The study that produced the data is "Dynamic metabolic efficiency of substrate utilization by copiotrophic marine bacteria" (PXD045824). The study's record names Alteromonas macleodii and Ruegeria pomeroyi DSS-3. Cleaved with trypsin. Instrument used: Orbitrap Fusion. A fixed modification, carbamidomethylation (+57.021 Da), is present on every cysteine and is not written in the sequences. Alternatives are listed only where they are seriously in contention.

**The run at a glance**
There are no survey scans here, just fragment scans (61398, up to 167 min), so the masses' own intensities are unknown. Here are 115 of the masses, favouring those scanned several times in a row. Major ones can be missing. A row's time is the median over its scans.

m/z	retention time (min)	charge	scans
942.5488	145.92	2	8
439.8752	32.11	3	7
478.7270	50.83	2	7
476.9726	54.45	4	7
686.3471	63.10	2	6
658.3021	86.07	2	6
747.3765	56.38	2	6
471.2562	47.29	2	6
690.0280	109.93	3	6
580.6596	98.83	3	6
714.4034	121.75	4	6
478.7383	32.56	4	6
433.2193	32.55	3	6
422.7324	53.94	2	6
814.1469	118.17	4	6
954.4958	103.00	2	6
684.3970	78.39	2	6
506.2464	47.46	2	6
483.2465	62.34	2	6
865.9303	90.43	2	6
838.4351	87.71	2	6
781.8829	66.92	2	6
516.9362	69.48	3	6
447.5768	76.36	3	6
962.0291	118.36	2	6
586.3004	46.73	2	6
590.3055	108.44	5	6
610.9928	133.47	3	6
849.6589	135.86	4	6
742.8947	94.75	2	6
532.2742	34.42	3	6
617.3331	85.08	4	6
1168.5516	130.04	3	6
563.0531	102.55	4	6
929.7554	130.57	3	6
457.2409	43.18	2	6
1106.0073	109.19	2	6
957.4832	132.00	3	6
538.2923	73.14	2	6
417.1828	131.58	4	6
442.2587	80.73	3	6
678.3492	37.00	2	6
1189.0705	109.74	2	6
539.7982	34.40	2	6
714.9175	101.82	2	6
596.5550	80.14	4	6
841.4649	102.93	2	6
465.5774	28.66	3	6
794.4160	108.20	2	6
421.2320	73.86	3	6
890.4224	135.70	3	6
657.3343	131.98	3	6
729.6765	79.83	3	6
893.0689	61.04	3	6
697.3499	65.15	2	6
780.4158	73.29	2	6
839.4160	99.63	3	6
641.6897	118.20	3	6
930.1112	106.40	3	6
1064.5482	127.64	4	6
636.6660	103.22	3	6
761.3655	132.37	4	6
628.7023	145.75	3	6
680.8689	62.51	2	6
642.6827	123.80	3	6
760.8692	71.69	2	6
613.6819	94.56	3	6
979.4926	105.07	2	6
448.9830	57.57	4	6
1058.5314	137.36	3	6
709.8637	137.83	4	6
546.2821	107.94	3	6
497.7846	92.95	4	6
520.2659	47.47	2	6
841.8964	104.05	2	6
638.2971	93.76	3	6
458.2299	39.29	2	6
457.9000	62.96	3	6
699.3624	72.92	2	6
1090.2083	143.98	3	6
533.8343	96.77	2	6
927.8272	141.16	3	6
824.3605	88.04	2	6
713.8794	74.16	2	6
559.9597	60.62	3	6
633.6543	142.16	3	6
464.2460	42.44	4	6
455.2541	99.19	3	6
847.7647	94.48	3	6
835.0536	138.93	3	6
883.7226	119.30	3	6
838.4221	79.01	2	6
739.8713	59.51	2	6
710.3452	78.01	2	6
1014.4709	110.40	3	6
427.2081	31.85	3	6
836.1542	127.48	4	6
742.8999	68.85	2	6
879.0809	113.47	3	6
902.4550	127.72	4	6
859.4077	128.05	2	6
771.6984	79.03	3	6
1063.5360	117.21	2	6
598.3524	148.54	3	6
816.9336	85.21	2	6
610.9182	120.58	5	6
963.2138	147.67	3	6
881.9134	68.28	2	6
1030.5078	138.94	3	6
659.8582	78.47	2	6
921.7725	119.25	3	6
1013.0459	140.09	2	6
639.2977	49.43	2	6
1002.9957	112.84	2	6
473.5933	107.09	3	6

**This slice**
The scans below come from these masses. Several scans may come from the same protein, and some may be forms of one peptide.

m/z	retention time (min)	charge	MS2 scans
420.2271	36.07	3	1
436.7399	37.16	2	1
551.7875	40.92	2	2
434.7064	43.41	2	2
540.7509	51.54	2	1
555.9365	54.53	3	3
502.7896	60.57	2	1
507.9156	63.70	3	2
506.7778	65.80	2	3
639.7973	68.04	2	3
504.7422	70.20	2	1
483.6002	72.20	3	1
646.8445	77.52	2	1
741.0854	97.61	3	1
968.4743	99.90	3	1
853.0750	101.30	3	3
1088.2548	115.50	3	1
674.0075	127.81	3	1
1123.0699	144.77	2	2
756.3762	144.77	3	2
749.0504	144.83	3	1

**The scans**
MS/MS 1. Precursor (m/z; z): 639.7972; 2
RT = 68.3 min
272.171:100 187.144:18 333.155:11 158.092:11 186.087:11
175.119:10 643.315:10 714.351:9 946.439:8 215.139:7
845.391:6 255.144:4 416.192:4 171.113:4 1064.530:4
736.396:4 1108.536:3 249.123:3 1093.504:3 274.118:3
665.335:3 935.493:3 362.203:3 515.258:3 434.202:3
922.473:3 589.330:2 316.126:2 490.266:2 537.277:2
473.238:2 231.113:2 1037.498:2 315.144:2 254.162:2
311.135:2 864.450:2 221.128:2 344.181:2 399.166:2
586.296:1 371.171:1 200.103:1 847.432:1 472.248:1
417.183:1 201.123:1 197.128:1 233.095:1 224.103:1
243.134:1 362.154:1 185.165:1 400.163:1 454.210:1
Fragment annotation: a2 (158.092), y1 (175.119), b2 (186.087), internal-AGA (200.103), internal-FT-CO (221.128), internal-FT-H2O (231.113), internal-TM (233.095), internal-FT (249.123), y2-H2O (254.162), y2-NH3 (255.144), y2 (272.171), b3-H2O (315.144), b3-NH3 (316.126), b3 (333.155), b4-H2O (416.192), b4 (434.202), y5 (515.258), y6 (586.296), y7 (643.315), y8 (714.351), y9 (845.391), y10 (946.439), y11 (1093.504)
Proposed sequence: NAFTMAGAAGDPR [0.99]
From: Valine--tRNA ligase (valS, Q5LP30)
Probable co-eluting peptide: TLEAQFVQSQK (2+, m/z 639.84): b2 (215.139), b3 (344.181), y3 (362.203), y5 (589.330), y6 (736.396), y7 (864.450), y8 (935.493), y9 (1064.530)

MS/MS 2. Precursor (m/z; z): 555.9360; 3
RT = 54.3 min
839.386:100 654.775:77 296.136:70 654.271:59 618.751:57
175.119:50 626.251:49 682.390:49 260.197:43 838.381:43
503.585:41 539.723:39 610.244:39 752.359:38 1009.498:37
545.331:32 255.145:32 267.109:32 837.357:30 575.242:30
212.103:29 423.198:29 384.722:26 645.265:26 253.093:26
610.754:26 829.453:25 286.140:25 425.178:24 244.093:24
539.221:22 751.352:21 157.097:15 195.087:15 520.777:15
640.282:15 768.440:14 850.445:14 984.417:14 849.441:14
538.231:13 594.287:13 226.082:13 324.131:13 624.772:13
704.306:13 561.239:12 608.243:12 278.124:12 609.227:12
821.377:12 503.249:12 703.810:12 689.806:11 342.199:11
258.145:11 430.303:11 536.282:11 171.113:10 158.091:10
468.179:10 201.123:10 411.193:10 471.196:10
Fragment annotation: y2 (260.197), b3-H2O (278.124), internal-DAV (286.140), b3 (296.136), internal-GHE (324.131), internal-HDAV (423.198), b4 (425.178), y4 (430.303), internal-FHDA (471.196), y13+++ (503.249), y9++ (520.777), b5 (539.221), y5 (545.331), b10++ (561.239), b6-H2O (608.243), b6-NH3 (609.227), b11-NH3++ (610.244), b11++ (618.751), b6 (626.251), b12-H2O++ (645.265), b12++ (654.271), b12++ isotope (654.775), y6 (682.390), b13++ (703.810), b13++ isotope (704.306), b14-H2O++ (751.352), y7 (829.453), b8 (837.357), b9 (984.417)
Proposed sequence: TGHENSPNFHDAVIK [0.99]
From: Valine--tRNA ligase (valS, Q5LP30)

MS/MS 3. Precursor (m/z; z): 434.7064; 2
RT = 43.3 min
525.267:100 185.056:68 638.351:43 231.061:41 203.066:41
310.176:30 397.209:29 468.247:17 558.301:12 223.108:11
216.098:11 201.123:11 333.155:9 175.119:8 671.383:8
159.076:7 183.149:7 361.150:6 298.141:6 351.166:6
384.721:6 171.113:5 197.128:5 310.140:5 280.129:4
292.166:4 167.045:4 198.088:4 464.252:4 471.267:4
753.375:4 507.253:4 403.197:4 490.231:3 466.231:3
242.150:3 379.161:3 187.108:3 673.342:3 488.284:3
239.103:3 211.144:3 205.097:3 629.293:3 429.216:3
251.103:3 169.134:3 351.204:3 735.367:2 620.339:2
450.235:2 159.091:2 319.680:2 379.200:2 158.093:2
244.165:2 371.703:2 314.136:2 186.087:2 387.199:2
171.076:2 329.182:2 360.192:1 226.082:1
Fragment annotation: internal-AS (159.076), internal-LG (171.113), internal-GAS-H2O (198.088), a2 (203.066), internal-GAS (216.098), internal-SY-CO (223.108), b2 (231.061), internal-LGA (242.150), internal-SY (251.103), y2-H2O (292.166), y2 (310.176), y6++ (319.680), internal-LGAS (329.182), internal-GASY (379.161), y3-H2O (379.200), y3 (397.209), y4-H2O (450.235), y4 (468.247), y5-H2O (507.253), y5 (525.267), y6-H2O (620.339), y6 (638.351), y7-H2O (735.367), y7 (753.375)
Proposed sequence: DDLGASYK [0.99]
From: Valine--tRNA ligase (valS, Q5LP30)

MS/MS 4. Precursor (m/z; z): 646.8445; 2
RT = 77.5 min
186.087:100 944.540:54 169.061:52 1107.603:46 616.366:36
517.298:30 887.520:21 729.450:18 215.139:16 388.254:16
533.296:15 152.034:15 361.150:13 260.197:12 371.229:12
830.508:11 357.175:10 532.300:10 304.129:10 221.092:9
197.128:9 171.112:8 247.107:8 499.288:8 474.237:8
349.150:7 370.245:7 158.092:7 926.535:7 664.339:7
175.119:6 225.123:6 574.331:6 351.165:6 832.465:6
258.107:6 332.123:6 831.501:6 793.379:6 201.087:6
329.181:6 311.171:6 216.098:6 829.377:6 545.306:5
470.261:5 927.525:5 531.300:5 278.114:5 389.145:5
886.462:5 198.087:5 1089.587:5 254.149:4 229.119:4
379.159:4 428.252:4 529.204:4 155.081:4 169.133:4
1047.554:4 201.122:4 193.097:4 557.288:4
Fragment annotation: a2 (158.092), b2-NH3 (169.061), b2 (186.087), internal-YG-CO (193.097), internal-TI-H2O (197.128), internal-GGT-H2O (198.087), internal-VE-CO (201.122), internal-TI (215.139), internal-GGT (216.098), internal-YG (221.092), internal-VE (229.119), internal-EQ (258.107), y2 (260.197), internal-YGG (278.114), internal-GGTI (329.181), b3-NH3 (332.123), b3 (349.150), internal-VEQ (357.175), y3-H2O (370.245), y3-NH3 (371.229), internal-YGGT (379.159), y3 (388.254), b4-NH3 (389.145), internal-IVEQ (470.261), y4-H2O (499.288), y4 (517.298), y5 (616.366), y6 (729.450), y8 (887.520), y9-H2O (926.535), y9 (944.540), y10-H2O (1089.587), y10 (1107.603)
Proposed sequence: GQYGGTIVEQLK [0.99]
From: Valine--tRNA ligase (valS, Q5LP30)

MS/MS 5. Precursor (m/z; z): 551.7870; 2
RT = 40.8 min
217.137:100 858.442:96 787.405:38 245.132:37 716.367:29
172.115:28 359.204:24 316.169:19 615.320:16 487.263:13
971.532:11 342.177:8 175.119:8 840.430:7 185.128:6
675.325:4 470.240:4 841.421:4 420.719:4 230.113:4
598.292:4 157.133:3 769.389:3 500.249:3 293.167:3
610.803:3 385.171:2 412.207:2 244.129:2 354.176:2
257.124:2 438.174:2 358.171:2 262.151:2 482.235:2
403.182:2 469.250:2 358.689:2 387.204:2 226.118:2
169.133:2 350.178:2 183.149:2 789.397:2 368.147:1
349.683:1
Fragment annotation: internal-LA-CO (157.133), y1 (175.119), internal-LA (185.128), a2 (217.137), internal-QP (226.118), internal-TQ (230.113), internal-AAT (244.129), b2 (245.132), internal-QQ (257.124), y2 (262.151), b3 (316.169), y3-NH3 (342.177), y6-H2O++ (349.683), y6-NH3++ (350.178), internal-QQP (354.176), internal-TQQ (358.171), y6++ (358.689), y3 (359.204), b4 (387.204), y8-H2O++ (420.719), y4-H2O (469.250), b5-H2O (470.240), y4 (487.263), y5 (615.320), y6 (716.367), y7-H2O (769.389), y7 (787.405), y8-H2O (840.430), b8 (841.421), y8 (858.442), y9 (971.532)
Proposed sequence: MLAATQQPSR [0.99]
From: Valine--tRNA ligase (valS, Q5LP30)

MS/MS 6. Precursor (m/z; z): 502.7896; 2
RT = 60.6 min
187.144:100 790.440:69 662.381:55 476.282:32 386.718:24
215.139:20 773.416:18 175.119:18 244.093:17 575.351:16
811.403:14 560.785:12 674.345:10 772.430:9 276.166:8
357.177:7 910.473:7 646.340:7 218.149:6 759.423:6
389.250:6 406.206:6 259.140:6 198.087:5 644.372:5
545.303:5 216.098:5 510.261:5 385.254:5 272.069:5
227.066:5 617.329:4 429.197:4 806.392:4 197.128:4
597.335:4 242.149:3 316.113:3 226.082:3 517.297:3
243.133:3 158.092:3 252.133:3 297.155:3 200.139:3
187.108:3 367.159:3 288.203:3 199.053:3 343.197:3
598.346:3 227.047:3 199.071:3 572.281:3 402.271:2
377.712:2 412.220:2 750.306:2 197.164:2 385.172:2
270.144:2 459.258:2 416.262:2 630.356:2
Fragment annotation: y1-NH3 (158.092), y1 (175.119), internal-SV (187.108), a2 (187.144), b2-H2O (197.128), internal-QS-H2O (198.087), b2 (215.139), internal-QS (216.098), internal-LQ (242.149), y2-NH3 (259.140), y2 (276.166), b3 (343.197), y7-H2O++ (386.718), y3 (389.250), b4-H2O (412.220), y4-NH3 (459.258), y4 (476.282), y5 (575.351), y6-H2O (644.372), y6 (662.381), y7-H2O (772.430), y7-NH3 (773.416), y7 (790.440)
Proposed sequence: TLQSVSLTR [0.99]
From: Valine--tRNA ligase (valS, Q5LP30)
Probable co-eluting peptide: DQIEDAIAK (2+, m/z 501.76): y2 (218.149), b2 (244.093), b3 (357.177), y4 (402.271), y5 (517.297), y6 (646.340), y7 (759.423)

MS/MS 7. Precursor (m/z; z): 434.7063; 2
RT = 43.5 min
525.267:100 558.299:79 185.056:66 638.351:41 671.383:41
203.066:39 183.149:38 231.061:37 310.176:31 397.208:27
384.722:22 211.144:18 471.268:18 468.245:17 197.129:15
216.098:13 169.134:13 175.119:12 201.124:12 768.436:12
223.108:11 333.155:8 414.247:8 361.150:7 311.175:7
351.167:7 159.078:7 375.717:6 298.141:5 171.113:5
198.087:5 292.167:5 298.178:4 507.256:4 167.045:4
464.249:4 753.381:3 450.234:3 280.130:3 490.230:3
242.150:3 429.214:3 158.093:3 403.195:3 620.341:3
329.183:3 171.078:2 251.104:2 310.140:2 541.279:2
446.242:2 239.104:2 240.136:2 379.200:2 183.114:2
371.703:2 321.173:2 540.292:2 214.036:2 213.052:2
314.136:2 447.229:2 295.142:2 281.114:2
The same precursor as scan 3 and at about the same time. Shared peaks include that scan's b2, y2, y3, y4, y5, y6 and y7.
Fragment annotation: internal-GAS-H2O (198.087), a2 (203.066), b2-H2O (213.052), internal-GAS (216.098), b2 (231.061), internal-LGA (242.150), y2-H2O (292.167), y2 (310.176), internal-LGAS (329.183), y3-H2O (379.200), y3 (397.208), y4-H2O (450.234), y4 (468.245), y5-H2O (507.256), y5 (525.267), y6-H2O (620.341), y6 (638.351), y7 (753.381)
Proposed sequence: DDLGASYK [0.99]
From: Valine--tRNA ligase (valS, Q5LP30)
Probable co-eluting peptide: VPLSGPAAR (2+, m/z 434.26): y1 (175.119), b2 (197.129), y4 (414.247), y5 (471.268), y6 (558.299), y7 (671.383), y8 (768.436)

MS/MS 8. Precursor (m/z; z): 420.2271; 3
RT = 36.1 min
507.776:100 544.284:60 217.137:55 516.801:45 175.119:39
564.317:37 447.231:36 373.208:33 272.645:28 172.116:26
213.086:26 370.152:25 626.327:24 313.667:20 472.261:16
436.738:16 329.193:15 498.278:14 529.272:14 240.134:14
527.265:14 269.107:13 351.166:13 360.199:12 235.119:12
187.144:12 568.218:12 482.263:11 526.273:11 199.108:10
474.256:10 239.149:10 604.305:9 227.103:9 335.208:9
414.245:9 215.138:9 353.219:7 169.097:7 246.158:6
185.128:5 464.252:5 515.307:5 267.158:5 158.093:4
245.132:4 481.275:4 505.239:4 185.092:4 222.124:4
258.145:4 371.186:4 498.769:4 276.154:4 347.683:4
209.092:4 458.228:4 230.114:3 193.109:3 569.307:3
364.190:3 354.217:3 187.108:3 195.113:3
Compared with scan 5, this peptide measures about 156.10 Da heavier. The peaks in common include that scan's b2 and y1. Shifted by that mass, divided by the ion's charge: scan 5's y3 to 515.307 (y4 here), y6++ to 436.738 (y7++ here).
Fragment annotation: y1-NH3 (158.093), y1 (175.119), a2 (217.137), b2 (245.132), y7++ (436.738), y8++ (472.261), y4-NH3 (498.278), y9-H2O++ (498.769), y9++ (507.776), y4 (515.307), y10++ (564.317)
Proposed sequence: MLAATQQPSRR [0.99]
From: Valine--tRNA ligase (valS, Q5LP30)

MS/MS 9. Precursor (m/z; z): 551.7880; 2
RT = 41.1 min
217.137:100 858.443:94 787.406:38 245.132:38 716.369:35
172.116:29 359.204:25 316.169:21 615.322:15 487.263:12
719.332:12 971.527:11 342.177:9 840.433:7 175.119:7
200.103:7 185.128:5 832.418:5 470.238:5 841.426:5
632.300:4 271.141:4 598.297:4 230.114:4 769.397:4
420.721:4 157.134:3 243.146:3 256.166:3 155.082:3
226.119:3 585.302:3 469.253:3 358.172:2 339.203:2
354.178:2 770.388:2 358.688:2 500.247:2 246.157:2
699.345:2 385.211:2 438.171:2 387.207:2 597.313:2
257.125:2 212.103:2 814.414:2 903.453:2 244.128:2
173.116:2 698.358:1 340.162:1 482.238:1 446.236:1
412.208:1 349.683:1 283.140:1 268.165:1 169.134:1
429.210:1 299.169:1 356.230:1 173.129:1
The same precursor as scan 5 and at about the same time. Recurring here: that scan's y3, y4, y5, y6, y6++, y7, y8 and y9.
Fragment annotation: internal-LA-CO (157.134), y1 (175.119), internal-LA (185.128), internal-TQ-H2O (212.103), a2 (217.137), internal-QP (226.119), internal-TQ (230.114), internal-AAT (244.128), b2 (245.132), internal-LAA (256.166), internal-QQ (257.125), b3 (316.169), internal-TQQ-H2O (340.162), y3-NH3 (342.177), y6-H2O++ (349.683), internal-QQP (354.178), internal-TQQ (358.172), y6++ (358.688), y3 (359.204), b4 (387.207), y8-H2O++ (420.721), internal-ATQQ (429.210), y4-H2O (469.253), y4 (487.263), y5-H2O (597.313), b6-H2O (598.297), y5 (615.322), y6-H2O (698.358), y6-NH3 (699.345), y6 (716.369), y7-H2O (769.397), y7 (787.406), y8-H2O (840.433), b8 (841.426), y8 (858.443), y9 (971.527)
Proposed sequence: MLAATQQPSR [0.99]
From: Valine--tRNA ligase (valS, Q5LP30)
Probable co-eluting peptide: AGAALSGEAEAR (2+, m/z 551.78): b3 (200.103), y2 (246.157), b4 (271.141), y4 (446.236), y6 (632.300), y7 (719.332), y8 (832.418), y9 (903.453)

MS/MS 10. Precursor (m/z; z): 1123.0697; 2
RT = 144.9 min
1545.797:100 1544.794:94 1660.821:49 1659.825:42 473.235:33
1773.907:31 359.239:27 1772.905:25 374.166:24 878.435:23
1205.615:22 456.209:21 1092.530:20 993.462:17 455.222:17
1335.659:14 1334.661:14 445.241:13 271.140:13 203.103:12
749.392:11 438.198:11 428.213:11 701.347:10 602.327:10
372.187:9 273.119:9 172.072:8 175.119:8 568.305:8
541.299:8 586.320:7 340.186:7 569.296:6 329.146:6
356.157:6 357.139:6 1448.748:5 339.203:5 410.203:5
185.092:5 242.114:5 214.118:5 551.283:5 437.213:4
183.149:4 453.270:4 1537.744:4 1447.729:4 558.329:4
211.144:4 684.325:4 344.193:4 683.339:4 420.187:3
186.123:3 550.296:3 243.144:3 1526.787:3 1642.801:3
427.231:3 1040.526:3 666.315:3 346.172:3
Fragment annotation: internal-GN (172.072), y1 (175.119), internal-PL-CO (183.149), b2-H2O (185.092), internal-NV-CO (186.123), b2 (203.103), internal-PL (211.144), internal-NV (214.118), b3-H2O (242.114), internal-GNV (271.140), internal-TGN (273.119), internal-PLE (340.186), a4 (346.172), b4-H2O (356.157), b4-NH3 (357.139), y3 (359.239), internal-TGNV (372.187), b4 (374.166), a5 (445.241), internal-PLEI (453.270), b5-H2O (455.222), b5-NH3 (456.209), b5 (473.235), b6-H2O (568.305), b6-NH3 (569.296), b6 (586.320), y6 (602.327), b7-H2O (683.339), b7-NH3 (684.325), b7 (701.347), y7 (749.392), y8 (878.435), y9 (993.462), b10 (1040.526), y10 (1092.530), y11 (1205.615), y12 (1334.661), y12 isotope (1335.659), y14-H2O (1526.787), y14 (1544.794), y14 isotope (1545.797), y15-NH3 (1642.801), y15 (1659.825), y15 isotope (1660.821), y16 (1772.905), y16 isotope (1773.907)
Proposed sequence: TTGNVIDPLEIVDEFGADALR [0.99]
From: Valine--tRNA ligase (valS, Q5LP30)

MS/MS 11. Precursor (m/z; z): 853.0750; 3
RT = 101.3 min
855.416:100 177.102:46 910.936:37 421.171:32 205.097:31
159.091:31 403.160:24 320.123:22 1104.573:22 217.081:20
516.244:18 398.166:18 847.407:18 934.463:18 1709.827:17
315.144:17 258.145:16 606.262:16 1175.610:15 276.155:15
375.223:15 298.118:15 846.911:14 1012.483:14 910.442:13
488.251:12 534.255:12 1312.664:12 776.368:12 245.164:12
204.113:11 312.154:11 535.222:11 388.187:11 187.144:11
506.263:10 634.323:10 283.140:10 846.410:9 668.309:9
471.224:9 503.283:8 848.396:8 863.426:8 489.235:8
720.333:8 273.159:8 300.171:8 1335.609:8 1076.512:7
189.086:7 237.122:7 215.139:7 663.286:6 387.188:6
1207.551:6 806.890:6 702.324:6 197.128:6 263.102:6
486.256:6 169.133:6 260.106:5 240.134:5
Fragment annotation: imm W (159.091), a2 (177.102), internal-TL-CO (187.144), internal-DT-CO (189.086), internal-TL-H2O (197.128), b2 (205.097), internal-TL (215.139), internal-DT (217.081), y2-H2O (258.145), internal-QM (260.106), internal-FD (263.102), y2 (276.155), internal-QPG (283.140), internal-LW (300.171), internal-WQ (315.144), b3 (320.123), y3 (375.223), internal-PGQD (398.166), b4-H2O (403.160), b4 (421.171), y4-NH3 (486.256), y4 (503.283), a5 (506.263), b5-H2O (516.244), b5 (534.255), internal-PGQDH (535.222), internal-PGQDHA (606.262), y5 (634.323), b6-H2O (702.324), b6 (720.333), y15++ (806.890), y16-NH3++ (846.911), prec-NH3+++ (847.407), b7 (848.396), y16++ (855.416), y7 (863.426), y17-H2O++ (910.442), y17-NH3++ (910.936), y8 (934.463), y18++ (1012.483), y10 (1104.573), y11 (1175.610), y12 (1312.664), y16 (1709.827)
Proposed sequence: GFDTLWQPGQDHAGIATQMQVEK [0.99]
From: Valine--tRNA ligase (valS, Q5LP30)

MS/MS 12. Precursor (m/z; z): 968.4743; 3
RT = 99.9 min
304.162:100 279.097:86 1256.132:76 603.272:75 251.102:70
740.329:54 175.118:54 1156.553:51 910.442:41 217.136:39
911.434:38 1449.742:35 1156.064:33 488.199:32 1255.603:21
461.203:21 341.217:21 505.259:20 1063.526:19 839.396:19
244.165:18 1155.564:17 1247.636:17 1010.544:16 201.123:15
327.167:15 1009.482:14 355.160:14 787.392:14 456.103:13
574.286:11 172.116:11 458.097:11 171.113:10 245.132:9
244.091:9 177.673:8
Fragment annotation: internal-LG (171.113), y1 (175.118), internal-IS (201.123), internal-ML-CO (217.136), internal-DGA (244.091), internal-ML (245.132), a2 (251.102), b2 (279.097), y2 (304.162), internal-AVAV (341.217), b4-H2O (461.203), y9++ (505.259), b5-H2O (574.286), y5 (603.272), y6 (740.329), y7 (839.396), y8 (910.442), b17++ (911.434), y10-NH3 (1063.526), y22++ (1155.564), y22++ isotope (1156.064), b11 (1247.636), y24++ (1255.603)
Proposed sequence: DYISIATTRPETMLGDGAVAVHPSDER via the M+2 peak [0.90]
From: Valine--tRNA ligase (valS, Q5LP30)

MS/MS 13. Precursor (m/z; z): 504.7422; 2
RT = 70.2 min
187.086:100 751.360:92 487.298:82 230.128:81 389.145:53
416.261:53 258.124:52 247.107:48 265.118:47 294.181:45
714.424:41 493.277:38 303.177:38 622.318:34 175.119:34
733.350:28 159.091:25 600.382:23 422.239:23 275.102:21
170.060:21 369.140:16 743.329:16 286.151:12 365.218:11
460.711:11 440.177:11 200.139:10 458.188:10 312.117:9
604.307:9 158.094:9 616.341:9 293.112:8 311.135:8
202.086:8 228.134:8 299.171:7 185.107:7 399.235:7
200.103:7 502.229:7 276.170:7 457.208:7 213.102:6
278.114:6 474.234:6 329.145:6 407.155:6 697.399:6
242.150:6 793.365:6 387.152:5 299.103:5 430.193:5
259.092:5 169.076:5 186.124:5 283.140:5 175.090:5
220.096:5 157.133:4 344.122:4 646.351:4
Fragment annotation: imm W (159.091), internal-AGA (200.103), a2 (230.128), b2 (258.124), y2-H2O (276.170), y2 (294.181), internal-EAGA (329.145), y3 (365.218), internal-EEAG (387.152), y4 (422.239), y8-NH3++ (460.711), y5 (493.277), y6-H2O (604.307), y6 (622.318), y7-H2O (733.350), y7 (751.360)
Proposed sequence: AWEEAGAFK [0.99]
From: Valine--tRNA ligase (valS, Q5LP30)
Probable co-eluting peptide: EYNLALGAR (2+, m/z 503.77): y1 (175.119), b2 (293.112), y3 (303.177), b3 (407.155), y4 (416.261), y5 (487.298), y6 (600.382), y7 (714.424)

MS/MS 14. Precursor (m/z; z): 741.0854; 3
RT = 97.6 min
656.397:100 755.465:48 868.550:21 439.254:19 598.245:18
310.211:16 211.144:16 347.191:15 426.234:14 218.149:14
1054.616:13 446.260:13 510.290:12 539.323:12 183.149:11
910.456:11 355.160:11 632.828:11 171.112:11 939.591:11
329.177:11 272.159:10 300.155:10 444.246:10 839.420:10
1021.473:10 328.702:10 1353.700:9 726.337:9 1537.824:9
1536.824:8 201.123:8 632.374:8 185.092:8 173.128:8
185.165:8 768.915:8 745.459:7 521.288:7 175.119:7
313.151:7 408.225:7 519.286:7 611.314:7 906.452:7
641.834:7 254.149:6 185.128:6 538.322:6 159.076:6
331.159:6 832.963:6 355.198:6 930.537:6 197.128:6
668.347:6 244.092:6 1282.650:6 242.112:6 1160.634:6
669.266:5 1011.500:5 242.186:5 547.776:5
Fragment annotation: internal-GT (159.076), b2 (171.112), internal-PL-CO (183.149), internal-AL (185.128), internal-VP (197.128), y2-NH3 (201.123), internal-PL (211.144), y2 (218.149), internal-LK (242.186), internal-GAD (244.092), b3-H2O (254.149), b3 (272.159), internal-DAI (300.155), internal-IVP (310.211), y6++ (328.702), internal-GTTA (331.159), y3 (347.191), internal-PGAE (355.160), b4-H2O (355.198), b5-H2O (426.234), internal-PLVE (439.254), b5 (444.246), y4 (446.260), internal-PLVEA (510.290), b6-H2O (539.323), b14-H2O++ (632.828), b14++ (641.834), y6 (656.397), b15-H2O++ (668.347), y7 (755.465), y16++ (768.915), y17++ (832.963), y8 (868.550), y9 (939.591), y10 (1054.616), b14 (1282.650), b15 (1353.700), y16 (1536.824), y16 isotope (1537.824)
Proposed sequence: LGTTALKPGAEGADAIVPLVEAK [0.99]
From: Valine--tRNA ligase (valS, Q5LP30)

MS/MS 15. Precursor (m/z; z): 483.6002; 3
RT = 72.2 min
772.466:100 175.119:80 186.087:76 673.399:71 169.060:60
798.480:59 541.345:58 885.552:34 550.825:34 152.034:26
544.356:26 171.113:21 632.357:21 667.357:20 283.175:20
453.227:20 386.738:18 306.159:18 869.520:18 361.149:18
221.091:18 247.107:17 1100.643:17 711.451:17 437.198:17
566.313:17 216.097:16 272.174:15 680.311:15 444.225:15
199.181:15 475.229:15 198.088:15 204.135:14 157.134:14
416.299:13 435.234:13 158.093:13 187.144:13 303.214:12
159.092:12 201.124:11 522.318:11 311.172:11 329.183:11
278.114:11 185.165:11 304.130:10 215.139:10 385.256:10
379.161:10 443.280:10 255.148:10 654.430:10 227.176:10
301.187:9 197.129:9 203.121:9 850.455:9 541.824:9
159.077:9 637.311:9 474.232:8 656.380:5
Compared with scan 4, the neutral mass is about 156.10 Da heavier. Recurring here: that scan's b2. Moved by the same mass: scan 4's y2 to 416.299 (y3 here), y3 to 544.356 (y4 here), y4 to 673.399 (y5 here), y5 to 772.466 (y6 here), y6 to 885.552 (y7 here).
Fragment annotation: a2 (158.093), internal-GT (159.077), b2-NH3 (169.060), y1 (175.119), b2 (186.087), internal-TI-CO (187.144), internal-TI-H2O (197.129), internal-GGT-H2O (198.088), internal-TI (215.139), internal-GGT (216.097), internal-YG (221.091), internal-YGG (278.114), y2 (303.214), internal-GGTI (329.183), internal-YGGT (379.161), y6++ (386.738), y3 (416.299), y7++ (443.280), y9++ (522.318), y10-H2O++ (541.824), y4 (544.356), y10++ (550.825), y11++ (632.357), y5 (673.399), y6 (772.466), y7 (885.552), y10 (1100.643)
Proposed sequence: GQYGGTIVEQLKR [0.99]
From: Valine--tRNA ligase (valS, Q5LP30)

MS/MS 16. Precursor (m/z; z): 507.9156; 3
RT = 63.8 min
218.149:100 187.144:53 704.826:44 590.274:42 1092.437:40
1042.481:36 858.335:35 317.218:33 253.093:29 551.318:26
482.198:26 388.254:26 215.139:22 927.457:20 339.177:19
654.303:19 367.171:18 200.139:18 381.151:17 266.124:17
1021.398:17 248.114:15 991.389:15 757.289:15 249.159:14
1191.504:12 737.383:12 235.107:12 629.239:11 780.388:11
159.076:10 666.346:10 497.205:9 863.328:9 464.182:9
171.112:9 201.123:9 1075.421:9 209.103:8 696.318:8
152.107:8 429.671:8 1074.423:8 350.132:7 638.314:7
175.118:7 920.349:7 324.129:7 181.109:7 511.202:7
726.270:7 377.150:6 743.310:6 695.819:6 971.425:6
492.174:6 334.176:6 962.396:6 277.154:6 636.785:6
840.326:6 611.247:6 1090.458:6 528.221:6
Fragment annotation: internal-TG (159.076), internal-AV (171.112), internal-AH-CO (181.109), a2 (187.144), y2-H2O (200.139), y2-NH3 (201.123), internal-AH (209.103), b2 (215.139), y2 (218.149), internal-YA (235.107), internal-HD (253.093), internal-GAH (266.124), y3 (317.218), internal-AHD (324.129), internal-YAV (334.176), internal-DYA (350.132), internal-TGAH (367.171), internal-GAHD (381.151), y4 (388.254), internal-DFND (492.174), y5 (551.318), y10++ (590.274), y12++ (654.303), y6 (666.346), y13-H2O++ (695.819), y13-NH3++ (696.318), y13++ (704.826), y7 (780.388), y8 (927.457), b9 (971.425), y9 (1042.481)
Proposed sequence: ITGAHDFNDYAVAK [0.99]
From: Valine--tRNA ligase (valS, Q5LP30)

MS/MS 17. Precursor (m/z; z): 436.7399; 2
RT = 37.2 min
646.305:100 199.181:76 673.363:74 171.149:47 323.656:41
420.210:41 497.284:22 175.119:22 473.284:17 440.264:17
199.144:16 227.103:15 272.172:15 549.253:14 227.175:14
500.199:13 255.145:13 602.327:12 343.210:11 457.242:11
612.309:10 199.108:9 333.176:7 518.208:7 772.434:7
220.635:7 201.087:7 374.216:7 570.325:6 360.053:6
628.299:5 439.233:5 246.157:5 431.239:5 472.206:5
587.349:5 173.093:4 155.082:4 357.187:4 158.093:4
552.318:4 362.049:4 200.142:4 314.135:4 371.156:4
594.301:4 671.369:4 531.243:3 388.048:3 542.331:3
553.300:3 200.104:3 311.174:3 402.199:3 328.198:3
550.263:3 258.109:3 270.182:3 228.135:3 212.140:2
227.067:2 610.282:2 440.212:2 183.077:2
Fragment annotation: a2 (199.181), b2 (227.175), internal-PES (314.135), y6++ (323.656), y3 (333.176), internal-PESG (371.156), y4-H2O (402.199), y4 (420.210), internal-PESGE (500.199), y5-H2O (531.243), y5 (549.253), y6-H2O (628.299), y6 (646.305)
Proposed sequence: IIPESGEK [0.98]
From: Valine--tRNA ligase (valS, Q5LP30)
Probable co-eluting peptide: VVAEVQAR (2+, m/z 436.25): y1 (175.119), b2 (199.144), y2 (246.157), b3 (270.182), y3 (374.216), y4 (473.284), y5 (602.327), y6 (673.363), y7 (772.434)

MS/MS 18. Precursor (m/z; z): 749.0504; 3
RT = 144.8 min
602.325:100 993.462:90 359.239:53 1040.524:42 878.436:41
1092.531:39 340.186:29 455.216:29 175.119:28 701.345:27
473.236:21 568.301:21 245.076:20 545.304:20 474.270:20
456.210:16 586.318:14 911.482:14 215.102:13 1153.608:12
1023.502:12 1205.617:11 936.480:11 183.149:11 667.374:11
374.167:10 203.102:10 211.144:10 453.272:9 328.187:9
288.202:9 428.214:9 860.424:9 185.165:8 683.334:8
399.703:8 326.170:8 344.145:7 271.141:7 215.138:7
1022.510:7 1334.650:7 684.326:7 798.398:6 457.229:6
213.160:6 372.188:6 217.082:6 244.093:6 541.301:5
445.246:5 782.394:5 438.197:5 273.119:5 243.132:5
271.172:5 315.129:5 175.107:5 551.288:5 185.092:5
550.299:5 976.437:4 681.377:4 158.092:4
The same neutral mass as scan 10, at another charge and at about the same time. Shared peaks include that scan's y1, y3, y6, y8, y9, y10, y11 and y12.
Fragment annotation: y1-NH3 (158.092), a2 (175.107), y1 (175.119), internal-PL-CO (183.149), b2-H2O (185.092), internal-VI-CO (185.165), b2 (203.102), internal-PL (211.144), internal-VI (213.160), internal-VD (215.102), internal-LE-CO (215.138), internal-DE-CO (217.082), internal-LE (243.132), internal-GAD (244.093), internal-DE (245.076), internal-GNV (271.141), y2-NH3 (271.172), internal-TGN (273.119), y2 (288.202), internal-GADA (315.129), internal-IDP (326.170), internal-VID (328.187), internal-PLE (340.186), internal-VDE (344.145), y3 (359.239), internal-TGNV (372.188), b4 (374.167), internal-PLEI (453.272), internal-DPLE (455.216), b5-NH3 (456.210), internal-EIVD (457.229), b5 (473.236), y4 (474.270), y5 (545.304), b6 (586.318), y6 (602.325), b7-H2O (683.334), b7-NH3 (684.326), b7 (701.345), b8 (798.398), y8-H2O (860.424), y8 (878.436), b9 (911.482), y9-NH3 (976.437), y9 (993.462), b10-H2O (1022.510), b10-NH3 (1023.502), b10 (1040.524), y10 (1092.531), b11 (1153.608), y11 (1205.617), y12 (1334.650)
Proposed sequence: TTGNVIDPLEIVDEFGADALR [0.99]
From: Valine--tRNA ligase (valS, Q5LP30)

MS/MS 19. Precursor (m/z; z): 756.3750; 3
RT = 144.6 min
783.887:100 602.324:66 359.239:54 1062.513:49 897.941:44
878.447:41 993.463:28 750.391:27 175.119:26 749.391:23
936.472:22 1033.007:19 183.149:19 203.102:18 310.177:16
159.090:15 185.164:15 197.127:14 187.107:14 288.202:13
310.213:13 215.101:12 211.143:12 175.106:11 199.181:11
Against scan 18, this peptide measures about 21.97 Da heavier. Recurring here: that scan's b2, y1, y2, y3, y6 and y9. Moved by the same mass: that scan's b10 to 1062.513.
Fragment annotation: a2 (175.106), y1 (175.119), internal-PL-CO (183.149), internal-VD-CO (187.107), b2 (203.102), internal-PL (211.143), internal-VD (215.101), y2 (288.202), y3 (359.239), y6 (602.324), y7 (749.391), y14++ (783.887), y16++ (897.941), y9 (993.463), y19++ (1033.007), b10 (1062.513)
Proposed sequence: TTGNVIDPLEIVDEFGADALR with a sodium ion in place of a proton (+21.982 Da); the site is not settled [0.90]
From: Valine--tRNA ligase (valS, Q5LP30)

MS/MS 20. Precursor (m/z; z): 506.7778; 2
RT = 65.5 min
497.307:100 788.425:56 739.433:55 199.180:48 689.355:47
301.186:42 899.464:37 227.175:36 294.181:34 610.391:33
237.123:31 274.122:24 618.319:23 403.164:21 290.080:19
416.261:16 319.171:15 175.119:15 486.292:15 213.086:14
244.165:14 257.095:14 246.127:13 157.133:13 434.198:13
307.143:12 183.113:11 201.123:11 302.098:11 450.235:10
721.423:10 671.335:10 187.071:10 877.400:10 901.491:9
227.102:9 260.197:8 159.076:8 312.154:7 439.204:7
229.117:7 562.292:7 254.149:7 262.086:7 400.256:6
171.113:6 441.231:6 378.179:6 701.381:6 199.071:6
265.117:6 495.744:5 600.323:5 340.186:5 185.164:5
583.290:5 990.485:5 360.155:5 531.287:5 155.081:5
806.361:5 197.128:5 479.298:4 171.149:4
Fragment annotation: y2 (244.165), a2 (246.127), internal-PVG (254.149), b2 (274.122), y3 (301.186), internal-EIP (340.186), y4 (400.256), b3 (403.164), y8-H2O++ (441.231), y8++ (450.235), y5 (497.307), y6 (610.391), y7-H2O (721.423), y7 (739.433), y8 (899.464)
Proposed sequence: LCEIPVGPK [0.99]
From: Valine--tRNA ligase (valS, Q5LP30)

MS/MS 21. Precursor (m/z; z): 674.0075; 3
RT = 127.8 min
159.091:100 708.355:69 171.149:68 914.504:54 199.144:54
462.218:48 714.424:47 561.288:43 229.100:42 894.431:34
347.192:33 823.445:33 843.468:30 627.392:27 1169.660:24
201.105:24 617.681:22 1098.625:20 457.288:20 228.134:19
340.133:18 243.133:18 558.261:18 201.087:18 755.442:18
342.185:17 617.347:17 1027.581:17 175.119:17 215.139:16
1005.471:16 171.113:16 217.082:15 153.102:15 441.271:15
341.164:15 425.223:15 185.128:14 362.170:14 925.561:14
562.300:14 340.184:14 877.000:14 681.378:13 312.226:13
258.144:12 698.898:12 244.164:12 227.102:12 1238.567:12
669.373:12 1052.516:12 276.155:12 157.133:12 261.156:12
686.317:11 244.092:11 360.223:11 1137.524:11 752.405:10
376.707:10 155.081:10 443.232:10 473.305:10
Fragment annotation: imm W (159.091), a2 (171.149), b2 (199.144), y2-H2O (258.144), y2 (276.155), b3 (312.226), internal-IEP (340.184), internal-PML (342.185), y3 (347.192), internal-FVD (362.170), b4 (441.271), internal-PMLT (443.232), y4 (462.218), internal-PMLTD (558.261), y5 (561.288), internal-PMLTDQ (686.317), y6 (708.355), y7 (894.431), y8-NH3 (1005.471), y9 (1137.524), y10 (1238.567)
Proposed sequence: VVIEPMLTDQWFVDAEK [0.99]
From: Valine--tRNA ligase (valS, Q5LP30)

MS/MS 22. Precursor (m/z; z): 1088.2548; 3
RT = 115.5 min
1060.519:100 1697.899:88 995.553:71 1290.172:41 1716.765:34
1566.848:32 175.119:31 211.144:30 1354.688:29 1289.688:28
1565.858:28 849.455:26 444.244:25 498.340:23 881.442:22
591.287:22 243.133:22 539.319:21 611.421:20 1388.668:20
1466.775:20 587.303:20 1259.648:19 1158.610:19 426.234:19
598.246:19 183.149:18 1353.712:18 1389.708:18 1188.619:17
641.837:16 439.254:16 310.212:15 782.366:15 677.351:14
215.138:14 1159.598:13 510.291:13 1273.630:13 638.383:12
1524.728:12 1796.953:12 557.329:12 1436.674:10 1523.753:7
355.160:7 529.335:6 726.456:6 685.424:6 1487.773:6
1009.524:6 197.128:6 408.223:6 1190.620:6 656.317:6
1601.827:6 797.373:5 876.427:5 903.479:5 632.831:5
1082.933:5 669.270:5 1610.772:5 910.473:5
Compared with scan 14, the neutral mass is about 1041.51 Da heavier. Shared peaks include that scan's b5, b14++ and b15. Shifted by that mass, divided by the ion's charge: that scan's y2 to 1259.648 (y11 here), y4 to 1487.773 (y13 here), y6 to 1697.899 (y15 here), y6++ to 849.455 (y15++ here), y7 to 1796.953 (y16 here).
Fragment annotation: y1 (175.119), internal-PL-CO (183.149), internal-VP (197.128), internal-PL (211.144), internal-IVP (310.212), internal-PGAE (355.160), b5-H2O (426.234), internal-PLVE (439.254), b5 (444.244), internal-PLVEA (510.291), a6 (529.335), b6-H2O (539.319), b6 (557.329), y5 (591.287), b14-H2O++ (632.831), internal-PLVEAK (638.383), b14++ (641.837), b15++ (677.351), b7 (685.424), y15++ (849.455), y9 (1060.519), y10 (1188.619), y11 (1259.648), y25++ (1289.688), b15 (1353.712), b16 (1466.775), y13 (1487.773), b17 (1565.858), y31-NH3++ (1566.848), y15 (1697.899), y16 (1796.953)
Proposed sequence: LGTTALKPGAEGADAIVPLVEAKPIMQPFGDR [0.90]
From: Valine--tRNA ligase (valS, Q5LP30)

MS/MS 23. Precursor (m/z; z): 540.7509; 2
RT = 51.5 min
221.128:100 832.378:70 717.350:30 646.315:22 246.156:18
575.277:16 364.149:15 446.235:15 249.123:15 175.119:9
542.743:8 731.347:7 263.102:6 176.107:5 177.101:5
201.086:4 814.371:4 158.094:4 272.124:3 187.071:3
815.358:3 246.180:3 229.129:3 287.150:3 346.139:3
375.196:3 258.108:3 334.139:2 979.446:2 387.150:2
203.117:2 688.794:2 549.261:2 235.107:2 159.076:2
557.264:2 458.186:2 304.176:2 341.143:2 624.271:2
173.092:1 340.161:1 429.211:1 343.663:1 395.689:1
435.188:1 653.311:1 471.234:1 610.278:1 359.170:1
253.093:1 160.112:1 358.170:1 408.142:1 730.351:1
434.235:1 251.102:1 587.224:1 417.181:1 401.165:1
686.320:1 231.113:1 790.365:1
Fragment annotation: y1-NH3 (158.094), internal-DA-CO (159.076), internal-AE-CO (173.092), y1 (175.119), internal-DA (187.071), internal-AE (201.086), a2 (221.128), y2-NH3 (229.129), b2-H2O (231.113), internal-FD-CO (235.107), y2 (246.156), b2 (249.123), internal-DAA (258.108), internal-FD (263.102), internal-AAE (272.124), internal-FDA (334.139), b3-H2O (346.139), y3-NH3 (358.170), b3 (364.149), y3 (375.196), internal-DAAE (387.150), internal-AEAE (401.165), b4-H2O (417.181), y4-NH3 (429.211), b4 (435.188), y4 (446.235), y5-H2O (557.264), y5 (575.277), y6 (646.315), y7 (717.350), y8-H2O (814.371), y8-NH3 (815.358), y8 (832.378), y9 (979.446)
Proposed sequence: TFDAAEAEAR [0.99]
From: Valine--tRNA ligase (valS, Q5LP30)

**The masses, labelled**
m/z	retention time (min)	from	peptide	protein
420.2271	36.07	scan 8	MLAATQQPSRR	valS
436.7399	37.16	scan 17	IIPESGEK	valS
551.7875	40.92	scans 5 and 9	MLAATQQPSR	valS
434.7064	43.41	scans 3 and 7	DDLGASYK	valS
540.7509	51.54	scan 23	TFDAAEAEAR	valS
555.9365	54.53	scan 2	TGHENSPNFHDAVIK	valS
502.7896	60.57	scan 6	TLQSVSLTR	valS
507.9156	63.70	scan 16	ITGAHDFNDYAVAK	valS
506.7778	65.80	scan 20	LCEIPVGPK	valS
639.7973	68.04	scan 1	NAFTMAGAAGDPR	valS
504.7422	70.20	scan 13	AWEEAGAFK	valS
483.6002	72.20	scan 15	GQYGGTIVEQLKR	valS
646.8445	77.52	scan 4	GQYGGTIVEQLK	valS
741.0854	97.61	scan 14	LGTTALKPGAEGADAIVPLVEAK	valS
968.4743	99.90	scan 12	DYISIATTRPETMLGDGAVAVHPSDER via the M+2 peak	valS
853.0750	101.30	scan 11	GFDTLWQPGQDHAGIATQMQVEK	valS
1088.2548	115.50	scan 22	LGTTALKPGAEGADAIVPLVEAKPIMQPFGDR	valS
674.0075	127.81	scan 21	VVIEPMLTDQWFVDAEK	valS
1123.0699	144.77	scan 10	TTGNVIDPLEIVDEFGADALR	valS
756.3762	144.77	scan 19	TTGNVIDPLEIVDEFGADALR with a sodium ion in place of a proton (+21.982 Da); the site is not settled	valS
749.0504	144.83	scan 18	TTGNVIDPLEIVDEFGADALR	valS

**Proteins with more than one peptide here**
- Scans 1, 2, 3, 4, 5, 6, 7, 8, 9, 10, 11, 12, 13, 14, 15, 16, 17, 18, 19, 20, 21, 22 and 23: 19 peptides of Valine--tRNA ligase (valS, Q5LP30). These scans cover residues 6-15, 19-27, 73-106, 122-134, 144-171, 244-270, 278-286, 311-324, 410-441, 444-460, 476-483, 516-523, 573-581 and 665-685 of its 1020 residues.